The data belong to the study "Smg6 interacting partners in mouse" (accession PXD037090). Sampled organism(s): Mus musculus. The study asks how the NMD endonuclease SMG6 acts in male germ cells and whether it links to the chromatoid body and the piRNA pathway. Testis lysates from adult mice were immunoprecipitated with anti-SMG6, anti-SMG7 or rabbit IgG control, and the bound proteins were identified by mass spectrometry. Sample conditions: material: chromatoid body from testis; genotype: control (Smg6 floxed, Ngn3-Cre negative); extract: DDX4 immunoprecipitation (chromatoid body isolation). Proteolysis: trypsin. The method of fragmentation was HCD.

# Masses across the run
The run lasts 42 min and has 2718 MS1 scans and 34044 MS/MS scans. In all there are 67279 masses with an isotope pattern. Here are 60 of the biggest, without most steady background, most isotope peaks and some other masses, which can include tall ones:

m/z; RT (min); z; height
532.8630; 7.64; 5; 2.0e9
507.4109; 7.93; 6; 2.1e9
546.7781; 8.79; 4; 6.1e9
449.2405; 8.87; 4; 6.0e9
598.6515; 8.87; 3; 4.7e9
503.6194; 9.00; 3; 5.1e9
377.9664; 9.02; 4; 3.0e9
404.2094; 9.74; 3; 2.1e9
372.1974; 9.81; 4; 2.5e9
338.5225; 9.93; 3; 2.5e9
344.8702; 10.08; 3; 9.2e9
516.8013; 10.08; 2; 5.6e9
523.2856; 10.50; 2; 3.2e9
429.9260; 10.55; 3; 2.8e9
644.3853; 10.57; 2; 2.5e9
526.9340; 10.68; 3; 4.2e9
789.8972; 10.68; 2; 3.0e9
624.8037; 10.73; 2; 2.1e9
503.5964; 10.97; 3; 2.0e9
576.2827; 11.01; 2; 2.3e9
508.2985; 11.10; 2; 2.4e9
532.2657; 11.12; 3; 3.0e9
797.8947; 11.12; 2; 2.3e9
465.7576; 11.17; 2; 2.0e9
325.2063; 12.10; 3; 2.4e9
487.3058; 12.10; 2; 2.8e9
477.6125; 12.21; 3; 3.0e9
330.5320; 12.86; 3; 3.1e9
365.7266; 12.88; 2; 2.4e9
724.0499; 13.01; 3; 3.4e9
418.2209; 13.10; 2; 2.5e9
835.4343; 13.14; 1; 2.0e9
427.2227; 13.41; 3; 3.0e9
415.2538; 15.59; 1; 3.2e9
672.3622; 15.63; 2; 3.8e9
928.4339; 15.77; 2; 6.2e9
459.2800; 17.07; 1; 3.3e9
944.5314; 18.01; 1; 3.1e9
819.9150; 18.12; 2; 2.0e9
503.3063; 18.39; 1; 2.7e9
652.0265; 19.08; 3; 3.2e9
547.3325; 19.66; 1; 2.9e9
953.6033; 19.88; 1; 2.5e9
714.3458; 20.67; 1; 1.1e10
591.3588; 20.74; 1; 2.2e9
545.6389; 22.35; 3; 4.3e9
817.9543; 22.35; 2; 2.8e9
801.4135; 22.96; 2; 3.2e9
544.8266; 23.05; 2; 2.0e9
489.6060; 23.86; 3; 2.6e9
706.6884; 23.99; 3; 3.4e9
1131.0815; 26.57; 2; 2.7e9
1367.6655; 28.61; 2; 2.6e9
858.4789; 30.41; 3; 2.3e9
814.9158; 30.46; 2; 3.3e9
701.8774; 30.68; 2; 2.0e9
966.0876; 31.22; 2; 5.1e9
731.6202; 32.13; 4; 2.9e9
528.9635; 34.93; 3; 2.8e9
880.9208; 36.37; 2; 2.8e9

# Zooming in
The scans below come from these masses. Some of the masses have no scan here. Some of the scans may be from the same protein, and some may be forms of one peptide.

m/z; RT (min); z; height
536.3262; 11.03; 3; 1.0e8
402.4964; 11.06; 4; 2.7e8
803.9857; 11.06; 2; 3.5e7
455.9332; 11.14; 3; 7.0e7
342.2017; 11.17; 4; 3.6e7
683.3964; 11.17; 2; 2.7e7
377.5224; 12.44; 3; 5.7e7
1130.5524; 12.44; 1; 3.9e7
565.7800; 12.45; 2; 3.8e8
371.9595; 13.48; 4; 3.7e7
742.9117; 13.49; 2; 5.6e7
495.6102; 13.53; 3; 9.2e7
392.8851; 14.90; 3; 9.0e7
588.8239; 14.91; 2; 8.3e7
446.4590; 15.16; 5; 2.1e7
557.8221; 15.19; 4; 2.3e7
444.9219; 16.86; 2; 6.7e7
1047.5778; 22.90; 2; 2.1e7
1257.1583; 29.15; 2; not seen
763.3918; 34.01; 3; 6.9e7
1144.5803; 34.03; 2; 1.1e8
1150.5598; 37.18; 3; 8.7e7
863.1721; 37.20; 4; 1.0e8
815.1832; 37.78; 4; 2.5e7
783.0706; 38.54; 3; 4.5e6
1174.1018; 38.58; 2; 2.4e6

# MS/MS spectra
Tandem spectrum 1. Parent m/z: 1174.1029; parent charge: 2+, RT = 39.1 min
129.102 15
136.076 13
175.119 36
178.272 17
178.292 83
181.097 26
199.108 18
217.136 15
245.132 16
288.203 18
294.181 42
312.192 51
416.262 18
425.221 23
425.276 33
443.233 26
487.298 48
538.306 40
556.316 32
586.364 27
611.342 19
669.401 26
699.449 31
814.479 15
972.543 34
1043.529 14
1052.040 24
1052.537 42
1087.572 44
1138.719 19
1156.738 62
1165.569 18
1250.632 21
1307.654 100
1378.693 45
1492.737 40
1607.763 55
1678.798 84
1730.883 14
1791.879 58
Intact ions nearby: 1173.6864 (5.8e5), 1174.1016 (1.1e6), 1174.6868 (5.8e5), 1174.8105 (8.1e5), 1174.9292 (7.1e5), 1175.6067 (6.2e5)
Best match: MLPTIIADNAGYDSADLVAQLR
How sure: 99%
From: T-complex protein 1 subunit beta (Cct2, P80314)
Ion assignments: Y immonium (136.076) | y1 (175.119) | internal-PT-H2O (181.097) | internal-PT (199.108) | a2 (217.136) | b2 (245.132) | y2 (288.203) | internal-LPT-H2O (294.181) | internal-LPT (312.192) | y3 (416.262) | b4-H2O (425.221) | internal-LPTI (425.276) | b4 (443.233) | y4 (487.298) | b5-H2O (538.306) | b5 (556.316) | y5 (586.364) | internal-PTIIAD (611.342) | b6 (669.401) | y6 (699.449) | y7 (814.479) | y9 (972.543) | y20-NH3²⁺ (1043.529) | y20²⁺ (1052.040) | y20²⁺ M+1 (1052.537) | y10 (1087.572) | y11 (1250.632) | y12 (1307.654) | y13 (1378.693) | y14 (1492.737) | y15 (1607.763) | y16 (1678.798) | y17 (1791.879)

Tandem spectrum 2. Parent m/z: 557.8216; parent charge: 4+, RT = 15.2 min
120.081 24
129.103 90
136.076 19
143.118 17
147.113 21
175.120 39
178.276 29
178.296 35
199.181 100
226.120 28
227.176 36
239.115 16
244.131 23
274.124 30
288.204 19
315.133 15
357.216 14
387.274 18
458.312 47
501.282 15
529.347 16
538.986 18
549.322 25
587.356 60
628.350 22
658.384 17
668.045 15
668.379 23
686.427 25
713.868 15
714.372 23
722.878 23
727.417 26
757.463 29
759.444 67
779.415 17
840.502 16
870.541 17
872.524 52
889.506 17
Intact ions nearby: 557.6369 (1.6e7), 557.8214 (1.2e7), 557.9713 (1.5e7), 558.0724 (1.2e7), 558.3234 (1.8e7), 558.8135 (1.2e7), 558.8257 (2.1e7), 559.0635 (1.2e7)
Best match: LLTHHKDHFTKLAVEAVLR
How sure: 99%
From: T-complex protein 1 subunit beta (Cct2, P80314)
Ion assignments: F immonium (120.081) | y1 (175.120) | a2 (199.181) | b2 (227.176) | y2 (288.204) | b6-NH3²⁺ (357.216) | y3 (387.274) | y4 (458.312) | y17⁴⁺ (501.282) | y5 (587.356) | y17³⁺ (668.045) | y17³⁺ M+1 (668.379) | y6 (686.427) | b12-H2O²⁺ (727.417) | y7 (757.463) | y8 (870.541)

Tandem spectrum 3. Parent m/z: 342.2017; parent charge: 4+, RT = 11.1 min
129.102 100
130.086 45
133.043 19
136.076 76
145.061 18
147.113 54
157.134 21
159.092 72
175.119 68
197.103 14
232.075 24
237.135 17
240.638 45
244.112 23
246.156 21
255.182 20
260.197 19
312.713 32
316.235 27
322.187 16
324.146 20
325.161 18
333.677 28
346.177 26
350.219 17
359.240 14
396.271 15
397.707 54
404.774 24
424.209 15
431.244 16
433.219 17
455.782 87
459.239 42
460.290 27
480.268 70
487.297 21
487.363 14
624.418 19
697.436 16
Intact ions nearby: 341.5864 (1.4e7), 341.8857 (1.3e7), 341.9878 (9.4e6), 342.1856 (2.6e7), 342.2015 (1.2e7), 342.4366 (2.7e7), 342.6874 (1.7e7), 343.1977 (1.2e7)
Best match: GSGNLEAIHVIKK
How sure: 90%
From: T-complex protein 1 subunit beta (Cct2, P80314)
Ion assignments: y1-H2O (129.102) | y1-NH3 (130.086) | b2 (145.061) | y1 (147.113) | y5²⁺ (312.713) | y7²⁺ (404.774) | y8-H2O²⁺ (460.290) | y4 (487.363) | y5 (624.418)

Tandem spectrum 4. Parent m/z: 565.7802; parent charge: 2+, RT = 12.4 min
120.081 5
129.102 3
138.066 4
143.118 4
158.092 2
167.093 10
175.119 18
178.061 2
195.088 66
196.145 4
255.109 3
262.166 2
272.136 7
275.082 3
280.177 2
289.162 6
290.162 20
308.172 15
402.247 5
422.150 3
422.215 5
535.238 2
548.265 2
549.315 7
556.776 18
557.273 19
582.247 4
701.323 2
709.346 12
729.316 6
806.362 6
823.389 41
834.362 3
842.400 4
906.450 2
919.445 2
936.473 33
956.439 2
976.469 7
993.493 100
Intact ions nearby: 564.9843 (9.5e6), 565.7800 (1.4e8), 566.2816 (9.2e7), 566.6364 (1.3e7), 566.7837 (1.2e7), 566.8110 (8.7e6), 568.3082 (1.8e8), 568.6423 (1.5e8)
Best match: HGINC(+57.02)FINR
How sure: 99%
From: T-complex protein 1 subunit beta (Cct2, P80314)
Ion assignments: F immonium (120.081) | y1-NH3 (158.092) | a2 (167.093) | y1 (175.119) | b2 (195.088) | y2-NH3 (272.136) | internal-NC(+57.02) (275.082) | a3 (280.177) | y2 (289.162) | b3-H2O (290.162) | b3 (308.172) | y3 (402.247) | internal-NC(+57.02)F (422.150) | b4 (422.215) | y4 (549.315) | precursor-H2O²⁺ (556.776) | precursor-NH3²⁺ (557.273) | b5 (582.247) | a6 (701.323) | y5 (709.346) | b6 (729.316) | y6-NH3 (806.362) | y6 (823.389) | b7 (842.400) | y7-NH3 (919.445) | y7 (936.473) | b8 (956.439) | y8-NH3 (976.469) | y8 (993.493)

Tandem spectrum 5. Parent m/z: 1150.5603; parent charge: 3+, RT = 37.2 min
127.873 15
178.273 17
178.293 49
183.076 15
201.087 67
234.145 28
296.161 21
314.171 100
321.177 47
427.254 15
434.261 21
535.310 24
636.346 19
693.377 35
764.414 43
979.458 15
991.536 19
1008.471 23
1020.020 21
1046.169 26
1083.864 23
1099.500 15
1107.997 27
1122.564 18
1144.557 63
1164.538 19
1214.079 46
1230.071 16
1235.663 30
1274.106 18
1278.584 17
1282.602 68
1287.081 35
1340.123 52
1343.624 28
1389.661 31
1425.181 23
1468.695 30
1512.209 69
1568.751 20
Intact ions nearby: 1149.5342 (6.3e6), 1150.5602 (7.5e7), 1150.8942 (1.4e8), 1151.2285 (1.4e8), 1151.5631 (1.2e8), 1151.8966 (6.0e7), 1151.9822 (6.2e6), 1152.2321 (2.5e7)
Best match: EALLSSAVDHGSDEARFWQDLMNIAGTTLSSK
How sure: 99%
From: T-complex protein 1 subunit beta (Cct2, P80314)
Ion assignments: b2-H2O (183.076) | b2 (201.087) | y2 (234.145) | b3-H2O (296.161) | b3 (314.171) | y3 (321.177) | b4 (427.254) | y4 (434.261) | y5 (535.310) | y7 (693.377) | y8 (764.414) | y10 (991.536) | y18²⁺ (1020.020) | y29³⁺ (1046.169) | y30³⁺ (1083.864) | b20-NH3²⁺ (1099.500) | b20²⁺ (1107.997) | precursor-H2O³⁺ (1144.557) | b21²⁺ (1164.538) | y22²⁺ (1214.079) | b22²⁺ (1230.071) | y12 (1235.663) | y23-NH3²⁺ (1274.106) | b23-NH3²⁺ (1278.584) | b13 (1282.602) | b23²⁺ (1287.081) | y24²⁺ (1340.123) | b24²⁺ (1343.624) | y25²⁺ (1389.661) | y26²⁺ (1425.181) | y27²⁺ (1468.695) | y28²⁺ (1512.209) | y29²⁺ (1568.751)

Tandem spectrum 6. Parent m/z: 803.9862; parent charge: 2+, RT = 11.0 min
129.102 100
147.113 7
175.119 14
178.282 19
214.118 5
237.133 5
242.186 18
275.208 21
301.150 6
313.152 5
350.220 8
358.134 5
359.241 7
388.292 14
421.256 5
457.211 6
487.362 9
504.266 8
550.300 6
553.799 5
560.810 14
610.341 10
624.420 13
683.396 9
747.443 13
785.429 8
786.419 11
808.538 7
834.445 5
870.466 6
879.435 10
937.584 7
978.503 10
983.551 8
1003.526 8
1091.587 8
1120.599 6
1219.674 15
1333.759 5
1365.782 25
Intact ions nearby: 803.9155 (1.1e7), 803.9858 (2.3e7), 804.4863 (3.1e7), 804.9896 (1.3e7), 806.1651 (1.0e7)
Compared with scan 3, this peptide measures about 241.18 Da heavier. The peaks in common include scan 3's y1, y4 and y5.
Best match: LKGSGNLEAIHVIKK
How sure: 99%
From: T-complex protein 1 subunit beta (Cct2, P80314)
Ion assignments: y1-H2O (129.102) | y1 (147.113) | internal-HV (237.133) | b2 (242.186) | y2 (275.208) | internal-IHV (350.220) | y3 (388.292) | internal-AIHV (421.256) | y4 (487.362) | b11²⁺ (560.810) | b12²⁺ (610.341) | y5 (624.420) | y13²⁺ (683.396) | y14²⁺ (747.443) | y7 (808.538) | b9 (870.466) | y8 (937.584) | b10 (983.551) | b11 (1120.599) | b12 (1219.674) | y13 (1365.782)

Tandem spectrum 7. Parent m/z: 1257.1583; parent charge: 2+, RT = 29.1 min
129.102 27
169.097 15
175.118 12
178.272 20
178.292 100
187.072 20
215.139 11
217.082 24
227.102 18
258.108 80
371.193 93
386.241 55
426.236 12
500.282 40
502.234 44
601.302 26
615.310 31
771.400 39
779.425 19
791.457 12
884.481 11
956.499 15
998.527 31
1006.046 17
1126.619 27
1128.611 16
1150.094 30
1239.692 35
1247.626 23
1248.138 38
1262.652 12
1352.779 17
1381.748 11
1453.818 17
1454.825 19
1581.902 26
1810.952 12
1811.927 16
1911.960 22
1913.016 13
Best match: DAALMVTNDGATILKNIGVDNPAAK at M+1
How sure: 99%
From: T-complex protein 1 subunit beta (Cct2, P80314)
Ion assignments: y1-H2O (129.102) | internal-PA (169.097) | b2 (187.072) | internal-TI (215.139) | b3 (258.108) | b4 (371.193) | y4 (386.241) | y5 (500.282) | b5 (502.234) | b6 (601.302) | y6 (615.310) | y8 (771.400) | y16²⁺ (791.457) | y9 (884.481) | y19²⁺ (956.499) | y10 (998.527) | y20²⁺ (1006.046) | y11 (1126.619) | y12 (1239.692) | precursor-NH3²⁺ (1248.138) | y13 (1352.779) | y16 (1581.902) | y18 (1810.952)

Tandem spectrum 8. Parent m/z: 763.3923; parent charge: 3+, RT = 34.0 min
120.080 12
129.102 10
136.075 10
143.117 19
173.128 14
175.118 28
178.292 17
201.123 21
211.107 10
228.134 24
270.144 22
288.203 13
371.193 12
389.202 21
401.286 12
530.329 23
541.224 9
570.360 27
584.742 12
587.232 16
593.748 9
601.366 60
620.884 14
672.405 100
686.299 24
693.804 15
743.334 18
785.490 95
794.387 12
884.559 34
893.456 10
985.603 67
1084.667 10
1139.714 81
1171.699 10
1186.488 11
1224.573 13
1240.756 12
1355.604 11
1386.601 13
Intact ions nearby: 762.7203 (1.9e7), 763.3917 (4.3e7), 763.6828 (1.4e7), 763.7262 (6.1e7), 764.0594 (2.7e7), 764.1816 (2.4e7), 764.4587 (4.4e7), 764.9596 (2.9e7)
Best match: VQDDEVGDGTTSVTVLAAELLR
How sure: 99%
From: T-complex protein 1 subunit beta (Cct2, P80314)
Ion assignments: internal-VT-CO (173.128) | y1 (175.118) | internal-VT (201.123) | b2-NH3 (211.107) | b2 (228.134) | y2 (288.203) | internal-TTSV (389.202) | y3 (401.286) | y4 (530.329) | b5 (587.232) | y5 (601.366) | y6 (672.405) | b6 (686.299) | y7 (785.490) | y8 (884.559) | y9 (985.603) | y10 (1084.667) | y11 (1171.699) | b12-H2O (1186.488) | b14-H2O (1386.601)

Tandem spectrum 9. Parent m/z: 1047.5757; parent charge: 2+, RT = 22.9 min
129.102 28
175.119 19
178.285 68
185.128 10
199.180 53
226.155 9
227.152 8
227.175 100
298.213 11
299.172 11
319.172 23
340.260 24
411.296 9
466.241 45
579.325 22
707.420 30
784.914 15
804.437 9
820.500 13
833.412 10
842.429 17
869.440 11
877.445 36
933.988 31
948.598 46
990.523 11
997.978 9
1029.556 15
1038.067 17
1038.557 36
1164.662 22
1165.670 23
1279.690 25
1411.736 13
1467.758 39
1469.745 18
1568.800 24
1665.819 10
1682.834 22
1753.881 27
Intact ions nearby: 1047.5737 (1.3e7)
Best match: ILIANTGMDTDKIKIFGSR at M+1
How sure: 99%
From: T-complex protein 1 subunit beta (Cct2, P80314)
Ion assignments: y1 (175.119) | internal-IA (185.128) | a2 (199.180) | b2 (227.175) | internal-LIA (298.213) | internal-IAN (299.172) | y3 (319.172) | b3 (340.260) | b4 (411.296) | y4 (466.241) | y5 (579.325) | y6 (707.420) | y14²⁺ (784.914) | y7 (820.500) | y15-NH3²⁺ (833.412) | y16²⁺ (877.445) | y17²⁺ (933.988) | y8 (948.598) | y18²⁺ (990.523) | precursor-H2O²⁺ (1038.067) | precursor-NH3²⁺ (1038.557) | y10 (1164.662) | y10 M+1 (1165.670) | y11 (1279.690) | y13 (1467.758) | y14 (1568.800) | y15-NH3 (1665.819) | y15 (1682.834) | y16 (1753.881)

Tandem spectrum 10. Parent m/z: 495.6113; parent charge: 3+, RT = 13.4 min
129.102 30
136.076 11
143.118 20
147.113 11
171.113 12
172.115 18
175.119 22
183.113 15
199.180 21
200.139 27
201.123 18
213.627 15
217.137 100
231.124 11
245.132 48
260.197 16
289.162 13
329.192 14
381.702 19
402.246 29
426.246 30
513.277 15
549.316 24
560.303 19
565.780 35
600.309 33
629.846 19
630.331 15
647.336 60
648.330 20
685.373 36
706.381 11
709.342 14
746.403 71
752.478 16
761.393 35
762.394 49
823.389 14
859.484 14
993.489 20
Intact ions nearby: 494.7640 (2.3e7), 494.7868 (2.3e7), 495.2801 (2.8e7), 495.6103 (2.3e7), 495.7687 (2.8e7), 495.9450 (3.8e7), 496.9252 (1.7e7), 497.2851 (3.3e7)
Compared with scan 4, the neutral mass is about 354.27 Da heavier. Recurring here: that scan's y1, y2, y3, y4, y5, y6 and y8.
Best match: ILKHGINC(+57.02)FINR
How sure: 99%
From: T-complex protein 1 subunit beta (Cct2, P80314)
Ion assignments: y1 (175.119) | a2 (199.180) | y2 (289.162) | y3 (402.246) | y4 (549.316) | y9²⁺ (565.780) | b11-NH3²⁺ (647.336) | y5 (709.342) | y6 (823.389) | y8 (993.489)

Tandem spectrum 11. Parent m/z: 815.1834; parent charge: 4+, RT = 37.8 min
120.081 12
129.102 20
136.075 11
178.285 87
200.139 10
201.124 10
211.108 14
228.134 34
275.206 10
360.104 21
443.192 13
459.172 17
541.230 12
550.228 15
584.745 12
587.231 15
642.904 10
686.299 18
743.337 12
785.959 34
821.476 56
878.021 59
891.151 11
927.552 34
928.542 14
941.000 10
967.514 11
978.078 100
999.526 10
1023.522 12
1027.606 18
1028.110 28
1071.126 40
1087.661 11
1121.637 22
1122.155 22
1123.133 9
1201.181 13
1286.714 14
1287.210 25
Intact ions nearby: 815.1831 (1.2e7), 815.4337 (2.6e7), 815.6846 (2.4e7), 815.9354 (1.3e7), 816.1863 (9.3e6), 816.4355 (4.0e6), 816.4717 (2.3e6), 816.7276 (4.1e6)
Relative to scan 8, this peptide measures about 969.55 Da heavier. Shared peaks include scan 8's b2, b5 and b6.
Best match: VQDDEVGDGTTSVTVLAAELLREAESLIAKK
How sure: 90%
From: T-complex protein 1 subunit beta (Cct2, P80314)
Ion assignments: y1-H2O (129.102) | a2 (200.139) | internal-VT (201.124) | b2-NH3 (211.108) | b2 (228.134) | y2 (275.206) | internal-DDE (360.104) | internal-DDEV (459.172) | b5 (587.231) | b6 (686.299) | y14²⁺ (785.959) | y15²⁺ (821.476) | y16²⁺ (878.021) | y26³⁺ (891.151) | y17²⁺ (927.552) | y18²⁺ (978.078) | y19²⁺ (1027.606) | y19²⁺ M+1 (1028.110) | y20²⁺ (1071.126) | y21²⁺ (1121.637) | y25²⁺ (1286.714) | y25²⁺ M+1 (1287.210)

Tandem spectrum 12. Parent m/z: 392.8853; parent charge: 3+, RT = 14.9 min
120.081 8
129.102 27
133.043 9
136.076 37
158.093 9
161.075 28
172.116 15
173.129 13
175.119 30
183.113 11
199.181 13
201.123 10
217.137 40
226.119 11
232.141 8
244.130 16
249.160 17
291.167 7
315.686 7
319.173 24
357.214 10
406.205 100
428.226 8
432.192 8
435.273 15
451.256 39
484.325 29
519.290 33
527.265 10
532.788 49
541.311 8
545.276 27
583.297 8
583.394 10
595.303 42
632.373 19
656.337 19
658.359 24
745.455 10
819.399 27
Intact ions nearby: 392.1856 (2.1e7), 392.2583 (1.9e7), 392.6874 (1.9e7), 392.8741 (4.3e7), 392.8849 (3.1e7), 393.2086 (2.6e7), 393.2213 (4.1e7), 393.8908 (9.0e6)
Best match: GMDKILLSSGR
How sure: 99%
From: T-complex protein 1 subunit beta (Cct2, P80314)
Ion assignments: y1-NH3 (158.093) | a2 (161.075) | y1 (175.119) | y2 (232.141) | y3 (319.173) | internal-DKI (357.214) | y4 (406.205) | b4 (432.192) | y5 (519.290) | b5-H2O (527.265) | b5 (545.276) | y6 (632.373) | b6 (658.359) | y7 (745.455)
Apparently also in the isolation window: MIIYDLHGSK/3 at m/z 392.87, with y3 (291.167) | y4 (428.226) | y5 (541.311) | y6 (656.337) | y7 (819.399)

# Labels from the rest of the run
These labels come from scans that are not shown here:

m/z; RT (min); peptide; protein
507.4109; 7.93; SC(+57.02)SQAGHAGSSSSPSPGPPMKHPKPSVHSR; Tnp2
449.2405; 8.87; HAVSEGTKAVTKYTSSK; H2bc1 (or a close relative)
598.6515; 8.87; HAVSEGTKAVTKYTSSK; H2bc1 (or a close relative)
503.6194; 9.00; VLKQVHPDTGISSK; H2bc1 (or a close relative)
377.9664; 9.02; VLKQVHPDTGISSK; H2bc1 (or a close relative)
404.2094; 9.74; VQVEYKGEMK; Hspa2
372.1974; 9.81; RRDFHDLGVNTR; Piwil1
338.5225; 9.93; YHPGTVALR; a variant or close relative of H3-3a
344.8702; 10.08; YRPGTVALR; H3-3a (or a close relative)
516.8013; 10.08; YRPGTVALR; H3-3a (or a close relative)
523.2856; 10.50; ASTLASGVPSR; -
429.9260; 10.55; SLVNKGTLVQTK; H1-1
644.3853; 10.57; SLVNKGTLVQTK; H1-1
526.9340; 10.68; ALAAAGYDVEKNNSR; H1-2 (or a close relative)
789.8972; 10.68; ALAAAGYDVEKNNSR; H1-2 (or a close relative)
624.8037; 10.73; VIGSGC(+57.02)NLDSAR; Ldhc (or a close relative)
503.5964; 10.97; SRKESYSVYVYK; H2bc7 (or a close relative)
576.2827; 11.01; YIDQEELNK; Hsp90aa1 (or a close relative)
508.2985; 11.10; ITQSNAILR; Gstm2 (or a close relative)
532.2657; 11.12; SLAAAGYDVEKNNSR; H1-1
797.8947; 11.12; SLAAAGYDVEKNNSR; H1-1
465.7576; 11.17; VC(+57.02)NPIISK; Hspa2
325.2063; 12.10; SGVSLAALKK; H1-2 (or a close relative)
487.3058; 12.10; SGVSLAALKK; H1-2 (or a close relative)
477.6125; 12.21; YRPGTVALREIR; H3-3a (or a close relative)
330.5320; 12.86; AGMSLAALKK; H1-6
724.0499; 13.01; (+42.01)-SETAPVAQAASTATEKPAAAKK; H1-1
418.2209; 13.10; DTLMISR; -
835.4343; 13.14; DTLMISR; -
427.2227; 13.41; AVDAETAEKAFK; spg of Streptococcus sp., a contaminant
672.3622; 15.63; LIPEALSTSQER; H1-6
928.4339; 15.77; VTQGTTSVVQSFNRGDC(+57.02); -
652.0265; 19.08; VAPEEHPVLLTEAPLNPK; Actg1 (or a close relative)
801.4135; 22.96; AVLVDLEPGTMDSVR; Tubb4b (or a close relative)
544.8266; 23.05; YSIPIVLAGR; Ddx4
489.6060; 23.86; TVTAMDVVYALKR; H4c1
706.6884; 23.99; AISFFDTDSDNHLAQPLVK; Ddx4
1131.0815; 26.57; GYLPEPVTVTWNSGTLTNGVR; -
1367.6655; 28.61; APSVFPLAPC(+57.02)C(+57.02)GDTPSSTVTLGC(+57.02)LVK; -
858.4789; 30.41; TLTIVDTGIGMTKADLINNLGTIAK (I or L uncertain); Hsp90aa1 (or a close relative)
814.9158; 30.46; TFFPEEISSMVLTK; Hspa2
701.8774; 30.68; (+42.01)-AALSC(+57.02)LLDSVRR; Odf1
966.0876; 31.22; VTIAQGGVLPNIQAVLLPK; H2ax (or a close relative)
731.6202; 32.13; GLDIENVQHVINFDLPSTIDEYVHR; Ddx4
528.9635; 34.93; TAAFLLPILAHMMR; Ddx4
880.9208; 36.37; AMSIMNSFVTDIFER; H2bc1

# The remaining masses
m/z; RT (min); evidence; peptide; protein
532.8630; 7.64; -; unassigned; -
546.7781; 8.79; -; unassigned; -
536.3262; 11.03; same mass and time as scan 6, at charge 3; LKGSGNLEAIHVIKK; Cct2
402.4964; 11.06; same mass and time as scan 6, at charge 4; LKGSGNLEAIHVIKK; Cct2
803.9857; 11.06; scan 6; LKGSGNLEAIHVIKK; Cct2
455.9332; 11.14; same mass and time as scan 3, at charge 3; GSGNLEAIHVIKK; Cct2
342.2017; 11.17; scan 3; GSGNLEAIHVIKK; Cct2
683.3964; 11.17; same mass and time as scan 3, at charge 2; GSGNLEAIHVIKK; Cct2
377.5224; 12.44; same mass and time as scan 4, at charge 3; HGINC(+57.02)FINR; Cct2
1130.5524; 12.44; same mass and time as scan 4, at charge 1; HGINC(+57.02)FINR; Cct2
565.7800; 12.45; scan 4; HGINC(+57.02)FINR; Cct2
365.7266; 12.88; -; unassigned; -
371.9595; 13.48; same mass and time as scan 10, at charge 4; ILKHGINC(+57.02)FINR; Cct2
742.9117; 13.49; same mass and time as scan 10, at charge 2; ILKHGINC(+57.02)FINR; Cct2
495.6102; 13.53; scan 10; ILKHGINC(+57.02)FINR; Cct2
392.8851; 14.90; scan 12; GMDKILLSSGR; Cct2
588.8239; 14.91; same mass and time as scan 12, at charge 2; GMDKILLSSGR; Cct2
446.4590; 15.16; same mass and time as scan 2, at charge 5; LLTHHKDHFTKLAVEAVLR; Cct2
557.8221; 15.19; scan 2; LLTHHKDHFTKLAVEAVLR; Cct2
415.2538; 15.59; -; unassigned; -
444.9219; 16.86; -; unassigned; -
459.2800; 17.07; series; probably an ethoxylated polymer, in a series with steps of C2H4O; -
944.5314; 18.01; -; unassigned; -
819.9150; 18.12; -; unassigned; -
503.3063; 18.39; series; probably an ethoxylated polymer, in a series with steps of C2H4O; -
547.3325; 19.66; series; probably an ethoxylated polymer, in a series with steps of C2H4O; -
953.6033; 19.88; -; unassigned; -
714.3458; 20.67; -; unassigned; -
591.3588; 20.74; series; probably an ethoxylated polymer, in a series with steps of C2H4O; -
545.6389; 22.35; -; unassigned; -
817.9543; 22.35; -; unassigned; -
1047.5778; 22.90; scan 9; ILIANTGMDTDKIKIFGSR at M+1; Cct2
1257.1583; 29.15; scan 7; DAALMVTNDGATILKNIGVDNPAAK at M+1; Cct2
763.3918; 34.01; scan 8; VQDDEVGDGTTSVTVLAAELLR; Cct2
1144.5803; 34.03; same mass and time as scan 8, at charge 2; VQDDEVGDGTTSVTVLAAELLR; Cct2
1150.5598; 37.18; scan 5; EALLSSAVDHGSDEARFWQDLMNIAGTTLSSK; Cct2
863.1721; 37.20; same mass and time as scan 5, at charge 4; EALLSSAVDHGSDEARFWQDLMNIAGTTLSSK; Cct2
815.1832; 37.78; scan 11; VQDDEVGDGTTSVTVLAAELLREAESLIAKK; Cct2
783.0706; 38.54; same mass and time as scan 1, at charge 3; MLPTIIADNAGYDSADLVAQLR; Cct2
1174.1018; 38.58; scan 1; MLPTIIADNAGYDSADLVAQLR; Cct2

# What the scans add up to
- Scans 1, 2, 3, 4, 5, 6, 7, 8, 9, 10, 11 and 12: 12 peptides of T-complex protein 1 subunit beta (Cct2, P80314). These scans cover residues 47-82, 90-120, 139-204, 237-255, 282-293 and 445-466 of its 535 residues.